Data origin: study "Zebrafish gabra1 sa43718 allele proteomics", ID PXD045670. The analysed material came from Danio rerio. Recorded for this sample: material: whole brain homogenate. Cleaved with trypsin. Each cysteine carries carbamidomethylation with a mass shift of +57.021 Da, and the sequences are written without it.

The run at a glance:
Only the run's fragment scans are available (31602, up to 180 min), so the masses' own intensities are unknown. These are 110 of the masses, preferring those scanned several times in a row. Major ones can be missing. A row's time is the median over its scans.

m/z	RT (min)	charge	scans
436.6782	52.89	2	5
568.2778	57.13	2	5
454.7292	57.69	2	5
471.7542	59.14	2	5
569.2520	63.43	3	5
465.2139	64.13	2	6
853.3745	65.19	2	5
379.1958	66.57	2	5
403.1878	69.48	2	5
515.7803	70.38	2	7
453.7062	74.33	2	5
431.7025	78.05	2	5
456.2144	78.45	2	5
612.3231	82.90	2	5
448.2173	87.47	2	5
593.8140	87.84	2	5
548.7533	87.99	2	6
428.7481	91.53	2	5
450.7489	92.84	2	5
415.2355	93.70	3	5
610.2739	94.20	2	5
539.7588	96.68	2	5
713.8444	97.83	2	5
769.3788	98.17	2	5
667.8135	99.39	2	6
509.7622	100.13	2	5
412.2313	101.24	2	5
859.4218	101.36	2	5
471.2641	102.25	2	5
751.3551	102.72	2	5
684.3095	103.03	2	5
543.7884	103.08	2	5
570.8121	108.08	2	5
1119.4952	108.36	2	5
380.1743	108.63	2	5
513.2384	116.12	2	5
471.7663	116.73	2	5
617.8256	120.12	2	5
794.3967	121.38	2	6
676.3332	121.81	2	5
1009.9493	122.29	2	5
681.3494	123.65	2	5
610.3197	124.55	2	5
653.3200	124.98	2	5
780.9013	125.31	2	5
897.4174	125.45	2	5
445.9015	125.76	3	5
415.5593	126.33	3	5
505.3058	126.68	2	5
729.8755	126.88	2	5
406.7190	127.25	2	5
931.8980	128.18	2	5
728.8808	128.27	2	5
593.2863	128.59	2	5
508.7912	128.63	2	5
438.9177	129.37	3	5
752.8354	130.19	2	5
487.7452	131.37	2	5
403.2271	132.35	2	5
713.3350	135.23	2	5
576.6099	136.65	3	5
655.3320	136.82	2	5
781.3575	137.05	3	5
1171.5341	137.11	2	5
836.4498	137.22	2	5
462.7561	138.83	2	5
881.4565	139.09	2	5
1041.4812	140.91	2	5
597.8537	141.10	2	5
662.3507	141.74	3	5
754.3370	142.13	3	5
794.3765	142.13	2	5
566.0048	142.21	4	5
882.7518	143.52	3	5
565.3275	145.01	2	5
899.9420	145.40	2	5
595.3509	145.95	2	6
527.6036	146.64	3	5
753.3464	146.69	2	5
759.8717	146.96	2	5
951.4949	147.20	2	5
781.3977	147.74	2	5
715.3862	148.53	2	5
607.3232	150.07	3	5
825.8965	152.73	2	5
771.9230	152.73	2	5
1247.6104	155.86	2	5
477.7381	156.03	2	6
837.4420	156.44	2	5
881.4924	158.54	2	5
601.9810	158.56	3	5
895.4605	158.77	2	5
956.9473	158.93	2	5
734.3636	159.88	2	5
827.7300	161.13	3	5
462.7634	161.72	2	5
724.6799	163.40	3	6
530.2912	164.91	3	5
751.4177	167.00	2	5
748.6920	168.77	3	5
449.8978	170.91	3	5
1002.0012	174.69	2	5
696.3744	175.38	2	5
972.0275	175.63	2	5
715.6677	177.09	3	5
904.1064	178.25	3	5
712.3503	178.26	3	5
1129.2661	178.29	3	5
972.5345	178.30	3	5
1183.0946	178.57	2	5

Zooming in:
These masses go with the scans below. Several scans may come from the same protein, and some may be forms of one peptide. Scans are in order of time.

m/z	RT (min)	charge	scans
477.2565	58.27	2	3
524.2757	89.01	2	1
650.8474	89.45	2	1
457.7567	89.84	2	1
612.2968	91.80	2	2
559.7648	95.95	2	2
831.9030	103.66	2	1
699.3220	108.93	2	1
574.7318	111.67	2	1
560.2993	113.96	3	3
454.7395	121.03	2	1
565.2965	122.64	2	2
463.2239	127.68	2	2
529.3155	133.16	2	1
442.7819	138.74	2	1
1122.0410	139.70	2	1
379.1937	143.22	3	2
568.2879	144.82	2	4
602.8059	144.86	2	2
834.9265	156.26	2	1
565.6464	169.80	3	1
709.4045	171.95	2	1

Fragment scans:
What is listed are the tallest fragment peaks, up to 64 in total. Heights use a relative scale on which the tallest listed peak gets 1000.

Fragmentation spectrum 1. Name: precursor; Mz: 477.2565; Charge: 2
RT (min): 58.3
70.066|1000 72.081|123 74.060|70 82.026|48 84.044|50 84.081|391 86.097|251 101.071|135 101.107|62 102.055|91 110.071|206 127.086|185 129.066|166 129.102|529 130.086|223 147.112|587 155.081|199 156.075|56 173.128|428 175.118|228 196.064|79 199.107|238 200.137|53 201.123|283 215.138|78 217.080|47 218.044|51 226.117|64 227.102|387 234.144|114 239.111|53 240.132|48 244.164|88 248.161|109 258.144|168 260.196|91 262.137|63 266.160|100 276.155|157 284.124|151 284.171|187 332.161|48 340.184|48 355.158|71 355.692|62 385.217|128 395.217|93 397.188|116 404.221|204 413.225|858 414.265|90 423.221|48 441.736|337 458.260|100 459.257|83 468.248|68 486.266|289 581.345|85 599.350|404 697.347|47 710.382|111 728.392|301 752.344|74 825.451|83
Call: AGPEITTHK (secure)
Peak assignments: 70.066 imm. P | 74.060 imm. T | 84.044 imm. E-H2O | 84.081 imm. K-NH3 | 86.097 imm. L/I | 101.071 a2+ | 101.107 imm. K | 102.055 imm. E | 110.071 imm. H | 127.086 internal-GP-CO | 129.066 b2+ | 129.102 y1-H2O+ | 130.086 y1-NH3+ | 147.112 y1+ | 155.081 internal-GP | 199.107 internal-PE-CO | 215.138 internal-IT | 226.117 b3+ | 227.102 internal-PE | 239.111 internal-TH | 266.160 y2-H2O+ | 284.124 internal-GPE | 284.171 y2+ | 340.184 internal-PEI | 355.158 b4+ | 355.692 y6-H2O++ | 385.217 y3+ | 404.221 y7-H2O++ | 413.225 y7++ | 441.736 y8++ | 468.248 b5+ | 486.266 y4+ | 599.350 y5+ | 710.382 y6-H2O+ | 728.392 y6+ | 825.451 y7+

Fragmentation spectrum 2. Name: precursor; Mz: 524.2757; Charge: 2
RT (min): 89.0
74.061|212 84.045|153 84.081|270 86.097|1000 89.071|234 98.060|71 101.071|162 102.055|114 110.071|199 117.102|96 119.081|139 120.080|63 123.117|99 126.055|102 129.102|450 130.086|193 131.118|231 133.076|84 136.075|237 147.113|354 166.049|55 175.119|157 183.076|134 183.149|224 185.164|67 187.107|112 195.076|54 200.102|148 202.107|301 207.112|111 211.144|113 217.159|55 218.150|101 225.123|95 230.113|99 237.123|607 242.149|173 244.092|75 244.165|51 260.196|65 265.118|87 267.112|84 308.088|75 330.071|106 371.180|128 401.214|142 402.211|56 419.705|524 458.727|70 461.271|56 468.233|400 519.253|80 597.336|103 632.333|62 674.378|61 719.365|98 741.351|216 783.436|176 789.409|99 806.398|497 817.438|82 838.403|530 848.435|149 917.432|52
Call: LQSSLTNER (probable); alternatively TYSVHEAIK (outside chance)
Another sequence also explains some of the peaks.
Peak assignments (first sequence): 74.061 imm. T | 84.045 imm. E-H2O | 86.097 imm. L/I | 101.071 imm. Q | 102.055 imm. E | 175.119 y1+ | 225.123 b2-NH3+ | 242.149 b2+ | 458.727 y8-H2O++ | 519.253 y4+ | 632.333 y5+ | 719.365 y6+ | 806.398 y7+ | 917.432 y8-NH3+

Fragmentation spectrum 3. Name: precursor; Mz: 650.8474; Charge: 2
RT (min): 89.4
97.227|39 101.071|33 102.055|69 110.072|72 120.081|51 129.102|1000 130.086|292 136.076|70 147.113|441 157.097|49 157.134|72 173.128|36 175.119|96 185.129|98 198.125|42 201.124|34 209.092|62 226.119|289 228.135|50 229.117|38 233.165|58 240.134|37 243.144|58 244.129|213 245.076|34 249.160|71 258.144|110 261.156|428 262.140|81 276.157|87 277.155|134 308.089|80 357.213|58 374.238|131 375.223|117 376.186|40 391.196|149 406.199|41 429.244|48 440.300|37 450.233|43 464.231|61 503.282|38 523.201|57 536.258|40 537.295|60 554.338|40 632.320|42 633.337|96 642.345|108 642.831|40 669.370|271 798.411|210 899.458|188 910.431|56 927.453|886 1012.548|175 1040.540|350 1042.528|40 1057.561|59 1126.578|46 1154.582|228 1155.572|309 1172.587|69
Call: LAVRNDEELNK (secure)
Peak assignments: 102.055 imm. E | 129.102 y1-H2O+ | 130.086 y1-NH3+ | 147.113 y1+ | 157.134 a2+ | 185.129 b2+ | 228.135 internal-LN | 243.144 y2-H2O+ | 244.129 y2-NH3+ | 245.076 internal-DE | 261.156 y2+ | 357.213 y3-NH3+ | 374.238 y3+ | 391.196 b7-NH3++ | 440.300 b4+ | 464.231 b8++ | 503.282 y4+ | 554.338 b5+ | 632.320 y5+ | 669.370 b6+ | 798.411 b7+ | 899.458 a8+ | 910.431 b8-NH3+ | 927.453 b8+ | 1012.548 a9+ | 1040.540 b9+ | 1154.582 b10+

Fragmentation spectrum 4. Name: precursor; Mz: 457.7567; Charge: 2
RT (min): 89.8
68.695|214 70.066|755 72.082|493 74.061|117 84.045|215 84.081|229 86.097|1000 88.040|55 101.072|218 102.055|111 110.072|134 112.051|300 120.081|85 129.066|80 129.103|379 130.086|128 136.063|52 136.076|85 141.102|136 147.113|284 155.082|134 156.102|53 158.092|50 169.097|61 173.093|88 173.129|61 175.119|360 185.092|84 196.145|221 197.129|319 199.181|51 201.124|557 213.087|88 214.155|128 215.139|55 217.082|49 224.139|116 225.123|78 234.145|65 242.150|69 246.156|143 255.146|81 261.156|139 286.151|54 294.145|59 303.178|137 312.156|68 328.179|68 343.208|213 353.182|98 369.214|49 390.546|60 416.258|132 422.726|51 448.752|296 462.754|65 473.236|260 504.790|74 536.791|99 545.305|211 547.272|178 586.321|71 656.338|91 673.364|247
Call: QLQELQR (secure)
Peak assignments: 84.045 imm. E-H2O | 86.097 imm. L/I | 101.072 a1+ | 102.055 imm. E | 158.092 y1-NH3+ | 175.119 y1+ | 214.155 a2+ | 224.139 b2-H2O+ | 225.123 b2-NH3+ | 242.150 b2+ | 286.151 y2-NH3+ | 303.178 y2+ | 328.179 y5-H2O++ | 353.182 b3-NH3+ | 416.258 y3+ | 448.752 precursor-H2O++ | 545.305 y4+ | 656.338 y5-NH3+ | 673.364 y5+

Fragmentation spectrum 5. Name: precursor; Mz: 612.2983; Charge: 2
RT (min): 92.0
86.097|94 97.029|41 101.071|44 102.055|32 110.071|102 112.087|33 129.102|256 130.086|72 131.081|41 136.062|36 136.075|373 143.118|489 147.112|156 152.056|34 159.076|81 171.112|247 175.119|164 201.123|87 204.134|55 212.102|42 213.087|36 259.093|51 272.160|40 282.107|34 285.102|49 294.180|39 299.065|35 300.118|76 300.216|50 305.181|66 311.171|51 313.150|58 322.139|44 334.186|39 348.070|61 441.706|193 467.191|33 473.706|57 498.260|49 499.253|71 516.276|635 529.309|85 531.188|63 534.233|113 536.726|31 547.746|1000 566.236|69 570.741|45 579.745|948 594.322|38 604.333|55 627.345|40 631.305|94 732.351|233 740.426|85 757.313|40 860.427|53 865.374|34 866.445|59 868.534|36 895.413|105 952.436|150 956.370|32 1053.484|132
Call: AVTGYTDPNTGK (secure)
Peak assignments: 129.102 y1-H2O+ | 130.086 y1-NH3+ | 136.075 imm. Y | 143.118 a2+ | 147.112 y1+ | 171.112 b2+ | 204.134 y2+ | 272.160 b3+ | 305.181 y3+ | 311.171 b4-H2O+ | 313.150 internal-PNT | 322.139 internal-TGY | 499.253 y5-NH3+ | 516.276 y5+ | 631.305 y6+ | 732.351 y7+ | 895.413 y8+ | 952.436 y9+ | 1053.484 y10+

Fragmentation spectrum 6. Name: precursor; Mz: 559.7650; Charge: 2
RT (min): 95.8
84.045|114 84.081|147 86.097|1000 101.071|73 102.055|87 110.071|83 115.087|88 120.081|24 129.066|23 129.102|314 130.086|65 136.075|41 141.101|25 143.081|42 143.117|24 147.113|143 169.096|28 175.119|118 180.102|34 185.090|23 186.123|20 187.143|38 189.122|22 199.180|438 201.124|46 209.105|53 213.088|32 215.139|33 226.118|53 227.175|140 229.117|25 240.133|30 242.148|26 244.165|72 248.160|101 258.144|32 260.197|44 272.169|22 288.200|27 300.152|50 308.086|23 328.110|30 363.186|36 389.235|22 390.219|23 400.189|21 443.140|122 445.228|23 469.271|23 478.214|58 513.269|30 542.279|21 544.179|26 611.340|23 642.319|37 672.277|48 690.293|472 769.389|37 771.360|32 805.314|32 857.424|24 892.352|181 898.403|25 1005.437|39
Call: ILSDPDDDTK (secure)
Peak assignments: 84.081 imm. K-NH3 | 86.097 imm. L/I | 129.102 y1-H2O+ | 130.086 y1-NH3+ | 147.113 y1+ | 185.090 internal-DP-CO | 199.180 a2+ | 201.124 internal-LS | 213.088 internal-DP | 227.175 b2+ | 248.160 y2+ | 363.186 y3+ | 443.140 internal-DPDD | 478.214 y4+ | 672.277 y6-H2O+ | 690.293 y6+ | 805.314 y7+ | 892.352 y8+ | 1005.437 y9+

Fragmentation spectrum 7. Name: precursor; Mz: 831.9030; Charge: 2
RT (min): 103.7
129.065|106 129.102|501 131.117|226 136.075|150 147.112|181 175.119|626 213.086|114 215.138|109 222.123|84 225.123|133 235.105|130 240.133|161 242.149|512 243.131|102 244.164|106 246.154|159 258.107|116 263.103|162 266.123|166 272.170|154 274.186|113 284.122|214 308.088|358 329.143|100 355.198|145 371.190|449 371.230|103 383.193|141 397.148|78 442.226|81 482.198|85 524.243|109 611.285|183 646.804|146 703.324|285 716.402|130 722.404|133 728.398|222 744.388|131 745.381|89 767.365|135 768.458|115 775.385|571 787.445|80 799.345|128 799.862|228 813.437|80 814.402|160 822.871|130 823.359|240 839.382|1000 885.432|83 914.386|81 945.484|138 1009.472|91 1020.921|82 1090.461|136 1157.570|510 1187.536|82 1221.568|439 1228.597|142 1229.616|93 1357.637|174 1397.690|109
Call: LQEAPDAVPHGEM(+15.99)PR (secure)
Peak assignments: 175.119 y1+ | 225.123 b2-NH3+ | 242.149 b2+ | 272.170 y2+ | 284.122 internal-APD | 329.143 internal-QEA | 371.190 b3+ | 383.193 internal-PDAV | 442.226 b4+ | 611.285 y11++ | 646.804 y12++ | 775.385 y7-CH4SO+ | 839.382 y7+ | 945.484 y9-CH4SO+ | 1009.472 y9+ | 1157.570 y11-CH4SO+ | 1221.568 y11+ | 1228.597 y12-CH4SO+ | 1357.637 y13-CH4SO+

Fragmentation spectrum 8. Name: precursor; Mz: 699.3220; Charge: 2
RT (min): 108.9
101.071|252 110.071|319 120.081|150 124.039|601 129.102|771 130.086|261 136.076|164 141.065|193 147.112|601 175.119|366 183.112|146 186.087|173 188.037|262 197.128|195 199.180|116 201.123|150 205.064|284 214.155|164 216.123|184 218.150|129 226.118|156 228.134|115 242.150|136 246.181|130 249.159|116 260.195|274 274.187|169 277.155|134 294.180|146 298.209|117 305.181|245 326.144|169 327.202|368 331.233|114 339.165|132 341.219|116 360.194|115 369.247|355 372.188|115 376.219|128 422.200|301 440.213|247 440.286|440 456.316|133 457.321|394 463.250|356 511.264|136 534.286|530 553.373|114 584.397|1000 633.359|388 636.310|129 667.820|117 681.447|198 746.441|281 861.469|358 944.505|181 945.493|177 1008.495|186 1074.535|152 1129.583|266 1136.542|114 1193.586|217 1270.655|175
Call: GM(+15.99)GGAM(+15.99)DLVASAGTK (secure)
Peak assignments: 129.102 y1-H2O+ | 130.086 y1-NH3+ | 141.065 b2-CH4SO+ | 147.112 y1+ | 186.087 internal-GGA | 205.064 b2+ | 305.181 y3+ | 326.144 b5-CH4SO+ | 376.219 y4+ | 463.250 y5+ | 534.286 y6+ | 633.359 y7+ | 746.441 y8+ | 861.469 y9+ | 944.505 y10-CH4SO+ | 1008.495 y10+ | 1129.583 y13-CH4SO+ | 1136.542 y12+ | 1193.586 y13+

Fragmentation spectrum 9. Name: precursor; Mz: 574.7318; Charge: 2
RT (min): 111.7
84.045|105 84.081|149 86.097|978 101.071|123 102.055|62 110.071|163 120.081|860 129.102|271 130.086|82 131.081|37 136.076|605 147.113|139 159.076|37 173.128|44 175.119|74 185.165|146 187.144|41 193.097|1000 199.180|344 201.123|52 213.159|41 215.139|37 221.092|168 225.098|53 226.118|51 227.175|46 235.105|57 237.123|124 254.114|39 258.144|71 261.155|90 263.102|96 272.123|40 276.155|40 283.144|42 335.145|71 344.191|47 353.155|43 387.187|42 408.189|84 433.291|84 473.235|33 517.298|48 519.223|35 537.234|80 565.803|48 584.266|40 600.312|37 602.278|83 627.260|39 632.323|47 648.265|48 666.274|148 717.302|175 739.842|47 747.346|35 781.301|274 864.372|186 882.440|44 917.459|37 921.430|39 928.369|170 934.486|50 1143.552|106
Call: GYFDEEM(+15.99)NK (secure)
Peak assignments: 84.045 imm. E-H2O | 84.081 imm. K-NH3 | 102.055 imm. E | 120.081 imm. F | 129.102 y1-H2O+ | 130.086 y1-NH3+ | 136.076 imm. Y | 147.113 y1+ | 193.097 a2+ | 221.092 b2+ | 235.105 internal-FD-CO | 261.155 y2+ | 263.102 internal-FD | 344.191 y3-CH4SO+ | 408.189 y3+ | 473.235 y4-CH4SO+ | 519.223 y4-H2O+ | 537.234 y4+ | 602.278 y5-CH4SO+ | 648.265 y5-H2O+ | 666.274 y5+ | 717.302 y6-CH4SO+ | 781.301 y6+ | 864.372 y7-CH4SO+ | 928.369 y7+
Another precursor seems to contribute: LIQSHPEAVDDIQEK [z=3] - 227.175 b2+ | 276.155 y2+ | 517.298 y4+ | 632.323 y5+ | 747.346 y6+ | 917.459 y8+ | 1143.552 y10+

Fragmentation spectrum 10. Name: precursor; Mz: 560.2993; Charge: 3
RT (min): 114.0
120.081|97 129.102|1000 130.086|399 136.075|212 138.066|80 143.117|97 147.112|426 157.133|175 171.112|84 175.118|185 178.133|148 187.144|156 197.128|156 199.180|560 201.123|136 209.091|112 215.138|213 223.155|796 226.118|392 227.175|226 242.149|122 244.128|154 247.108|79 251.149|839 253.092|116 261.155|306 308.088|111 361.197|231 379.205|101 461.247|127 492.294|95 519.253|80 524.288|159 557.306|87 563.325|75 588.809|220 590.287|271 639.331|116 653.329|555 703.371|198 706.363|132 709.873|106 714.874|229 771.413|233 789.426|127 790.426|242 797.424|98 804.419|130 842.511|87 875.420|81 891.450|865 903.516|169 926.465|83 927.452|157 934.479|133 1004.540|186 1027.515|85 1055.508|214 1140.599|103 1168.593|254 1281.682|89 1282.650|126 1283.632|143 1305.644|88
Against scan 3, the neutral mass is about 378.20 Da heavier. Recurring here: scan 3's y1+ and y2+. Moved by the same mass, divided by the ion's charge: that scan's b2+ to 563.325 (b5+ here), b8+ to 1305.644 (b11+ here), b8++ to 653.329 (b11++ here).
Call: HLQLAVRNDEELNK (secure)
Peak assignments: 129.102 y1-H2O+ | 130.086 y1-NH3+ | 147.112 y1+ | 223.155 a2+ | 244.128 y2-NH3+ | 251.149 b2+ | 261.155 y2+ | 361.197 b3-H2O+ | 379.205 b3+ | 492.294 b4+ | 524.288 b9++ | 563.325 b5+ | 588.809 b10++ | 653.329 b11++ | 706.363 y12-NH3++ | 709.873 b12++ | 714.874 y12++ | 771.413 y13++ | 1305.644 b11+

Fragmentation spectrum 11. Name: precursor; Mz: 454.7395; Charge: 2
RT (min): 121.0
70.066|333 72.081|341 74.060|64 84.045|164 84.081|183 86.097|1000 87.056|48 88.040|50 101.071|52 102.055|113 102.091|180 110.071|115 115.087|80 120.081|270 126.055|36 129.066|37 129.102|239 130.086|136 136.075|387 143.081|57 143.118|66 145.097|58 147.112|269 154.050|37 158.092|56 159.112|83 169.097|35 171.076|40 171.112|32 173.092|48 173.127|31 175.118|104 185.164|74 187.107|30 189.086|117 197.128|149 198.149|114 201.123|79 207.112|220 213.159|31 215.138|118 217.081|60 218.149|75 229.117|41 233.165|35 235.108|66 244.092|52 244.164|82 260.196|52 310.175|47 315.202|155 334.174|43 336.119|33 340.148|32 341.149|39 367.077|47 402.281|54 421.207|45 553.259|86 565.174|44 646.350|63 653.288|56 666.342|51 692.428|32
Call: ELLDQYK (probable)
Peak assignments: 84.045 imm. E-H2O | 84.081 imm. K-NH3 | 86.097 imm. L/I | 88.040 imm. D | 101.071 imm. Q | 102.055 a1+ | 129.102 y1-H2O+ | 130.086 y1-NH3+ | 136.075 imm. Y | 147.112 y1+ | 215.138 a2+ | 310.175 y2+ | 421.207 y3-NH3+ | 553.259 y4+ | 666.342 y5+

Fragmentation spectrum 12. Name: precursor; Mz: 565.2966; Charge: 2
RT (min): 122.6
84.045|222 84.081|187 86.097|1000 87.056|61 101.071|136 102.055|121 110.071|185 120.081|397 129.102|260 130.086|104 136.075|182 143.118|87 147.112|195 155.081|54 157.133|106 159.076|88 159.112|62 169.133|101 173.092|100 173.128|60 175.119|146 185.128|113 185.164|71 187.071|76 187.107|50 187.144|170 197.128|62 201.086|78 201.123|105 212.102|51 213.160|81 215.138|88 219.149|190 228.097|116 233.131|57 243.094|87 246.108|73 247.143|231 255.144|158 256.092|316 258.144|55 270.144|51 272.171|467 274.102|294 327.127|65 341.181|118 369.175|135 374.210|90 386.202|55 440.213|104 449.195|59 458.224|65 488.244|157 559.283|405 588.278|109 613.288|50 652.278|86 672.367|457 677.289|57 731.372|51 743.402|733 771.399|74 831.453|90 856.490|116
Call: DGTIAIASEPR (secure)
Peak assignments: 84.045 imm. E-H2O | 86.097 imm. L/I | 102.055 imm. E | 157.133 internal-IA-CO | 159.076 internal-GT | 175.119 y1+ | 185.128 internal-IA | 187.144 internal-TI-CO | 197.128 internal-TI-H2O | 215.138 internal-TI | 246.108 a3+ | 255.144 y2-NH3+ | 256.092 b3-H2O+ | 272.171 y2+ | 274.102 b3+ | 369.175 b4-H2O+ | 440.213 b5-H2O+ | 458.224 b5+ | 488.244 y4+ | 559.283 y5+ | 672.367 y6+ | 743.402 y7+ | 856.490 y8+

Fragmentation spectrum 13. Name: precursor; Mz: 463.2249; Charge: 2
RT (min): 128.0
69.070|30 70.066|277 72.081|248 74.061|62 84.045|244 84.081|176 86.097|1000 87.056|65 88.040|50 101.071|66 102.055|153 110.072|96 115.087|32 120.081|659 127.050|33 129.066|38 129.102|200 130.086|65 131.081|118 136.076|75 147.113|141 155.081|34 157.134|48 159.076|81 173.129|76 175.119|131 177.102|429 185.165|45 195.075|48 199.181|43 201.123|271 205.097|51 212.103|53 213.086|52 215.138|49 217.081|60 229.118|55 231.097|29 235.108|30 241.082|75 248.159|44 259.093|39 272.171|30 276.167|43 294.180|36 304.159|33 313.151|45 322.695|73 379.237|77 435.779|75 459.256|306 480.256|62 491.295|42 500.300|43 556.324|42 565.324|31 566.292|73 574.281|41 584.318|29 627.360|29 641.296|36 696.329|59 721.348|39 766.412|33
Call: GFFDPNTK (secure)
Peak assignments: 70.066 imm. P | 74.061 imm. T | 84.081 imm. K-NH3 | 87.056 imm. N | 88.040 imm. D | 120.081 imm. F | 129.102 y1-H2O+ | 130.086 y1-NH3+ | 147.113 y1+ | 177.102 a2+ | 205.097 b2+ | 248.159 y2+ | 313.151 internal-PNT | 459.256 y4+ | 574.281 y5+ | 721.348 y6+

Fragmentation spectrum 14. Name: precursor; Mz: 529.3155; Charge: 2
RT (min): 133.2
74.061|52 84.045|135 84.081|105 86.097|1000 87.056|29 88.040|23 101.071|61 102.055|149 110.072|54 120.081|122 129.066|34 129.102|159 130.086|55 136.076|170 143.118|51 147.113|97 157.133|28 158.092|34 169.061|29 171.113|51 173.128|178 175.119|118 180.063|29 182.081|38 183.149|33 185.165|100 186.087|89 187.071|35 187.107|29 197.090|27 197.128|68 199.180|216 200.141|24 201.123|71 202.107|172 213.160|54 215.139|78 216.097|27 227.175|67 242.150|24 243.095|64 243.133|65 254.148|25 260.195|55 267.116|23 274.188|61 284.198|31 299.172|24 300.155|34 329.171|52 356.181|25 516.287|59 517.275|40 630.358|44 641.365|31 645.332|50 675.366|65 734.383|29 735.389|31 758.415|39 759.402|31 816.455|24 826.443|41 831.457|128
Call: LLGVSQAEIK (favoured)
Peak assignments: 84.045 imm. E-H2O | 84.081 imm. K-NH3 | 86.097 imm. L/I | 101.071 imm. Q | 102.055 imm. E | 129.102 y1-H2O+ | 130.086 y1-NH3+ | 147.113 y1+ | 199.180 a2+ | 227.175 b2+ | 260.195 y2+ | 284.198 b3+ | 675.366 y6+ | 831.457 y8+

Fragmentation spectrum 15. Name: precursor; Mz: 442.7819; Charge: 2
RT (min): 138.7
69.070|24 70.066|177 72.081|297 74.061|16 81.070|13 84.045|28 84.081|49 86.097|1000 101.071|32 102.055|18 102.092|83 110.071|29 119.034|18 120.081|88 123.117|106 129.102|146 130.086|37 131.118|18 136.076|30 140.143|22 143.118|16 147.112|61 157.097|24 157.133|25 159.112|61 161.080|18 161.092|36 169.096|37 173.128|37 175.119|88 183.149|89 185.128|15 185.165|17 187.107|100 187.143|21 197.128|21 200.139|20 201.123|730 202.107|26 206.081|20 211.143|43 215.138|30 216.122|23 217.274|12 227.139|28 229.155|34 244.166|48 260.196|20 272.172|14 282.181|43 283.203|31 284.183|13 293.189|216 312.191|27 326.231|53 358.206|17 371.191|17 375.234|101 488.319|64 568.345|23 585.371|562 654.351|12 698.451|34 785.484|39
Call: VSIPITVR (secure)
Peak assignments: 70.066 imm. P | 72.081 imm. V | 74.061 imm. T | 86.097 imm. L/I | 159.112 a2+ | 169.096 b2-H2O+ | 173.128 internal-SI-CO | 175.119 y1+ | 183.149 internal-IP-CO | 187.107 b2+ | 187.143 internal-IT-CO | 197.128 internal-IT-H2O | 201.123 internal-SI | 211.143 internal-IP | 215.138 internal-IT | 282.181 b3-H2O+ | 284.183 y5-H2O++ | 293.189 y5++ | 312.191 internal-PIT | 358.206 y3-NH3+ | 375.234 y3+ | 488.319 y4+ | 568.345 y5-NH3+ | 585.371 y5+ | 698.451 y6+ | 785.484 y7+

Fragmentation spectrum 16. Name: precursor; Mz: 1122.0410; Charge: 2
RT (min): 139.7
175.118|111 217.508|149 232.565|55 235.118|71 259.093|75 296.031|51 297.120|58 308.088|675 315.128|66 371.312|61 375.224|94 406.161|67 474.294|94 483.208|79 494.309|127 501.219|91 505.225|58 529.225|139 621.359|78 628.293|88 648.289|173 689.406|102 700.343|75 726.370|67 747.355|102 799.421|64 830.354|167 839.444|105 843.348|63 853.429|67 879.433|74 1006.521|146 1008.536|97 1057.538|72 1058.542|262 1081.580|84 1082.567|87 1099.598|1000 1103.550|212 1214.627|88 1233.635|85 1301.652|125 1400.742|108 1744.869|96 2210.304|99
Call: EANPSSEQVSDPPSETTLLNK (probable)
Peak assignments: 297.120 b3-H2O+ | 315.128 b3+ | 529.225 internal-PSSEQ | 628.293 internal-PSSEQV | 689.406 y6+ | 843.348 b8+ | 1081.580 y10-H2O+ | 1082.567 y10-NH3+ | 1099.598 y10+ | 1214.627 y11+ | 1301.652 y12+ | 1400.742 y13+ | 1744.869 y16+

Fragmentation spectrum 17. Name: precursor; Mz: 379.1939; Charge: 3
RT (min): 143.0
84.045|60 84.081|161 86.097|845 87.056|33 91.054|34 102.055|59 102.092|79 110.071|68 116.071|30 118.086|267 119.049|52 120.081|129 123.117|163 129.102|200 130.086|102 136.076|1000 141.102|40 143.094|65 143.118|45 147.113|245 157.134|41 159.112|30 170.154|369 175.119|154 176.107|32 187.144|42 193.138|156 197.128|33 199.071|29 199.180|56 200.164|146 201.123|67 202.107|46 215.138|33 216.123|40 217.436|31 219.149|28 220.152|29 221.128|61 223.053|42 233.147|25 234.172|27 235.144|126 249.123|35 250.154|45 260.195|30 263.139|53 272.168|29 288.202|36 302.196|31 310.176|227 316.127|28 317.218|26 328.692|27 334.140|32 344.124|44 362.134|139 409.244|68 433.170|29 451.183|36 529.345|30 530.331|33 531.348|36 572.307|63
Call: ESYAIYVYK (secure)
Peak assignments: 84.045 imm. E-H2O | 84.081 imm. K-NH3 | 86.097 imm. L/I | 102.055 a1+ | 129.102 y1-H2O+ | 130.086 y1-NH3+ | 136.076 imm. Y | 147.113 y1+ | 199.071 b2-H2O+ | 235.144 internal-YV-CO | 263.139 internal-YV | 310.176 y2+ | 362.134 b3-H2O+ | 409.244 y3+ | 433.170 b4-H2O+ | 451.183 b4+ | 572.307 y4+

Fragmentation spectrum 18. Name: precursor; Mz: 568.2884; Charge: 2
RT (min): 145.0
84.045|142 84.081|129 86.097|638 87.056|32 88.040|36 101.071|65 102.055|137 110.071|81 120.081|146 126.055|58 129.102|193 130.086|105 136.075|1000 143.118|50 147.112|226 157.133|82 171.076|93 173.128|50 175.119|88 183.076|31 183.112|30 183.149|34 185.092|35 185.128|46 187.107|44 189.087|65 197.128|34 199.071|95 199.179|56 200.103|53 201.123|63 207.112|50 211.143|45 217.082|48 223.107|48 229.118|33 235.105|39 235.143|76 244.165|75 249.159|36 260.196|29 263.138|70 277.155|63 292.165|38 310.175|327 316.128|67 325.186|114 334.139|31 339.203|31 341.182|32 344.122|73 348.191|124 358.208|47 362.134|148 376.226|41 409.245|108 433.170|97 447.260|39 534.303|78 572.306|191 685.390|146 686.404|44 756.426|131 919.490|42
Same neutral mass as scan 17, at another charge, but 2 min later. The peaks in common include that scan's y1+, y2+, y3+ and y4+.
Call: ESYAIYVYK (secure)
Peak assignments: 84.045 imm. E-H2O | 84.081 imm. K-NH3 | 86.097 imm. L/I | 102.055 a1+ | 129.102 y1-H2O+ | 130.086 y1-NH3+ | 136.075 imm. Y | 147.112 y1+ | 157.133 internal-AI-CO | 185.128 internal-AI | 189.087 a2+ | 199.071 b2-H2O+ | 207.112 internal-YA-CO | 217.082 b2+ | 235.105 internal-YA | 235.143 internal-YV-CO | 249.159 internal-IY-CO | 263.138 internal-YV | 277.155 internal-IY | 292.165 y2-H2O+ | 310.175 y2+ | 348.191 internal-YAI | 362.134 b3-H2O+ | 409.245 y3+ | 433.170 b4-H2O+ | 447.260 internal-AIYV | 572.306 y4+ | 685.390 y5+ | 756.426 y6+ | 919.490 y7+

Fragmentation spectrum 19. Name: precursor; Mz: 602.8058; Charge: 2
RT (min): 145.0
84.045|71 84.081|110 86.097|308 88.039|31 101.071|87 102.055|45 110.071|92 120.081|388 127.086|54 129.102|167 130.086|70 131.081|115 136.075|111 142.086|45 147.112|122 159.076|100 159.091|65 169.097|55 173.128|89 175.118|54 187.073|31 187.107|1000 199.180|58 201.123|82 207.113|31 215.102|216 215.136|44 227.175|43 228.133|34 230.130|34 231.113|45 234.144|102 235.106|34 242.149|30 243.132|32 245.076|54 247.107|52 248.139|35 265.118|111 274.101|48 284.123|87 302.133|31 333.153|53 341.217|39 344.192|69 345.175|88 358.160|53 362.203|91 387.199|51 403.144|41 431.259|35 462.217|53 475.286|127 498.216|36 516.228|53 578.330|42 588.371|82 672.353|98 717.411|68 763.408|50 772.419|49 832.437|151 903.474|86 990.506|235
Call: DVSADELLQSK (secure)
Peak assignments: 84.045 imm. E-H2O | 84.081 imm. K-NH3 | 86.097 imm. L/I | 88.039 a1+ | 101.071 imm. Q | 102.055 imm. E | 129.102 y1-H2O+ | 130.086 y1-NH3+ | 131.081 internal-SA-CO | 147.112 y1+ | 159.076 internal-SA | 187.107 a2+ | 199.180 internal-LL-CO | 215.102 b2+ | 215.136 internal-EL-CO | 227.175 internal-LL | 234.144 y2+ | 242.149 internal-LQ | 243.132 internal-EL | 245.076 internal-DE | 274.101 internal-SAD | 284.123 b3-H2O+ | 302.133 b3+ | 344.192 y3-H2O+ | 345.175 y3-NH3+ | 358.160 internal-DEL | 362.203 y3+ | 403.144 internal-SADE | 475.286 y4+ | 588.371 y5+ | 717.411 y6+ | 832.437 y7+ | 903.474 y8+ | 990.506 y9+

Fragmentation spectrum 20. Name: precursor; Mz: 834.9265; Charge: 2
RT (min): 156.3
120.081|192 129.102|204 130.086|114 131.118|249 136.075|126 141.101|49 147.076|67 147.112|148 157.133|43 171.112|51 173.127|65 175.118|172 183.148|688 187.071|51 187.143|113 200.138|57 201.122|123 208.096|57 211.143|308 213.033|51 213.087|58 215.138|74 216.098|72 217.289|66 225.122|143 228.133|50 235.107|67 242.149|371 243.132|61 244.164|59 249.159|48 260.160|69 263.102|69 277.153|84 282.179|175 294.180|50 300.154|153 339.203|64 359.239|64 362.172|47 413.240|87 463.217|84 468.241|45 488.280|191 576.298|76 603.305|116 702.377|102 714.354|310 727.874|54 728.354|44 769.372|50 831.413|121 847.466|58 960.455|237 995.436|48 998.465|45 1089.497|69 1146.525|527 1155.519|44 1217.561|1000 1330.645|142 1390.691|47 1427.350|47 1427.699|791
Call: LQPIAGEEEVDEALR (secure)
Peak assignments: 175.118 y1+ | 183.148 internal-PI-CO | 187.071 internal-GE | 211.143 internal-PI | 225.122 b2-NH3+ | 242.149 b2+ | 282.179 internal-PIA | 339.203 b3+ | 359.239 y3+ | 468.241 internal-PIAGE | 488.280 y4+ | 603.305 y5+ | 702.377 y6+ | 714.354 y13++ | 769.372 y14-H2O++ | 831.413 y7+ | 960.455 y8+ | 1089.497 y9+ | 1146.525 y10+ | 1217.561 y11+ | 1330.645 y12+ | 1427.699 y13+

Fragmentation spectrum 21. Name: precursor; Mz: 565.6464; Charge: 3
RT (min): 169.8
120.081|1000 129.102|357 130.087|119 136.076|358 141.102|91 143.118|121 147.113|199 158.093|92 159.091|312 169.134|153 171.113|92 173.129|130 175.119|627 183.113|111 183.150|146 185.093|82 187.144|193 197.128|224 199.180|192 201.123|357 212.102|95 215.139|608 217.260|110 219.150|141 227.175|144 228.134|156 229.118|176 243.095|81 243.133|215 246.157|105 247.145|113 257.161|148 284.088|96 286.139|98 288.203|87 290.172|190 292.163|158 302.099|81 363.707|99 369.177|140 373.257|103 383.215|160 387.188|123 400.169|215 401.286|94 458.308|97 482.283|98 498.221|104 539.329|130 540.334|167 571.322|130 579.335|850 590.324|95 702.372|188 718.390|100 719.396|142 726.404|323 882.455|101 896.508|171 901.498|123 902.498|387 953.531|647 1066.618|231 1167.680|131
Call: IEGDLTLGGLFPVHAR (secure)
Peak assignments: 120.081 imm. F | 143.118 internal-LG-CO | 158.093 y1-NH3+ | 169.134 internal-PV-CO | 171.113 internal-LG | 175.119 y1+ | 197.128 internal-PV | 201.123 internal-DL-CO | 215.139 a2+ | 228.134 internal-LGG | 229.118 internal-DL | 243.133 b2+ | 246.157 y2+ | 284.088 internal-EGD-H2O | 286.139 internal-GDL | 290.172 y5++ | 302.099 internal-EGD | 363.707 y6++ | 383.215 y3+ | 387.188 internal-GDLT | 482.283 y4+ | 579.335 y5+ | 718.390 y14-NH3++ | 726.404 y6+ | 896.508 y8+ | 953.531 y9+ | 1066.618 y10+

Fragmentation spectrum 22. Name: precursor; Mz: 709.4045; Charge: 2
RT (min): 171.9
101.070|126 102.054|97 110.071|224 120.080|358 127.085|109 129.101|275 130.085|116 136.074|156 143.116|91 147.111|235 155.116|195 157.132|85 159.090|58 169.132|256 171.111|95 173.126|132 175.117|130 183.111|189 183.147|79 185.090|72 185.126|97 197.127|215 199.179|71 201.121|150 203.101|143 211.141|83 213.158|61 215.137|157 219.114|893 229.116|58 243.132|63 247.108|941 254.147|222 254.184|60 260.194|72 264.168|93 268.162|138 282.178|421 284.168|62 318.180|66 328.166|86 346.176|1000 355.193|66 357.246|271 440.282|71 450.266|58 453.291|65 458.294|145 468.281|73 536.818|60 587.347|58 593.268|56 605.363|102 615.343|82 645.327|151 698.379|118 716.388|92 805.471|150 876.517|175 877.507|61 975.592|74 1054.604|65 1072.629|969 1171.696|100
Call: M(+15.99)VVPVASLFTPLK (probable)
Peak assignments: 120.080 imm. F | 129.101 y1-H2O+ | 130.085 y1-NH3+ | 143.116 internal-VA-CO | 147.111 y1+ | 169.132 internal-VP-CO | 171.111 internal-VA | 173.126 internal-SL-CO | 183.111 b2-CH4SO+ | 183.147 internal-PL-CO | 197.127 internal-VP | 201.121 internal-SL | 211.141 internal-PL | 219.114 a2+ | 247.108 b2+ | 260.194 y2+ | 268.162 internal-PVA | 282.178 b3-CH4SO+ | 318.180 a3+ | 328.166 b3-H2O+ | 346.176 b3+ | 355.193 internal-PVAS | 357.246 y3+ | 440.282 y4-H2O+ | 458.294 y4+ | 536.818 y10++ | 587.347 y5-H2O+ | 605.363 y5+ | 615.343 internal-PVASLF | 805.471 y7+ | 876.517 y8+ | 1072.629 y10+ | 1171.696 y11+

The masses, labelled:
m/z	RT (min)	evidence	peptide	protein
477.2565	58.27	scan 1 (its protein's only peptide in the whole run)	AGPEITTHK	nptna (rests on one peptide)
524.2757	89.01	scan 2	LQSSLTNER	-
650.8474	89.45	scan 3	LAVRNDEELNK	hist1h2a4
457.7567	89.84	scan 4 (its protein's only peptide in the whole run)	QLQELQR	enah (rests on one peptide)
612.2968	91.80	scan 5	AVTGYTDPNTGK	eppk1
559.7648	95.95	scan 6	ILSDPDDDTK	eppk1
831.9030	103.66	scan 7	LQEAPDAVPHGEM(+15.99)PR	mcm5
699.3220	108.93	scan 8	GM(+15.99)GGAM(+15.99)DLVASAGTK	oxct1a
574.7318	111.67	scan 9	GYFDEEM(+15.99)NK	eppk1
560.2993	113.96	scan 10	HLQLAVRNDEELNK	hist1h2a4
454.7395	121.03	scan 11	ELLDQYK	eppk1
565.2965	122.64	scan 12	DGTIAIASEPR	oxct1a
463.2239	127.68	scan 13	GFFDPNTK	eppk1
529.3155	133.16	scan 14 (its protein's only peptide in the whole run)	LLGVSQAEIK (uncertain)	ftr82, if the peptide is right (rests on one peptide)
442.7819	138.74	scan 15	VSIPITVR	mcm5
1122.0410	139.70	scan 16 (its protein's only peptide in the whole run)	EANPSSEQVSDPPSETTLLNK	txlnbb (rests on one peptide)
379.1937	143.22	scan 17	ESYAIYVYK	hist1h2a4 (or a close relative)
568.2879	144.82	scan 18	ESYAIYVYK	hist1h2a4 (or a close relative)
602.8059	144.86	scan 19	DVSADELLQSK	eppk1
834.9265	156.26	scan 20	LQPIAGEEEVDEALR	mcm5
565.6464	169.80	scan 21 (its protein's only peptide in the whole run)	IEGDLTLGGLFPVHAR	grm7 (rests on one peptide)
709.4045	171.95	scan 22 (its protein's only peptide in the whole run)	M(+15.99)VVPVASLFTPLK	sec23a (rests on one peptide)

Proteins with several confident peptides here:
- Scans 3, 10, 17 and 18: 3 peptides of Histone cluster 1 H2A family member 4 (hist1h2a4, A0AC58IZF0). These scans cover residues 83-96 and 158-166 of its 398 residues. 1 of the peptides could also come from a close relative.
- Scans 5, 6, 9, 11, 13 and 19: 6 peptides of Epiplakin isoform X1 (eppk1, A0AC58HX54). These scans cover residues 404-411, 1474-1480, 1694-1702, 1852-1862, 1973-1984 and 2042-2051 of its 5476 residues.
- Scans 7, 15 and 20: 3 peptides of DNA replication licensing factor MCM5 (mcm5, Q6NV07). These scans cover residues 230-244, 606-613 and 630-644 of its 736 residues.
- Scans 8 and 12: 2 peptides of Succinyl-CoA:3-ketoacid-coenzyme A transferase (oxct1a, Q6AZB2). These scans cover residues 184-194 and 429-443 of its 525 residues.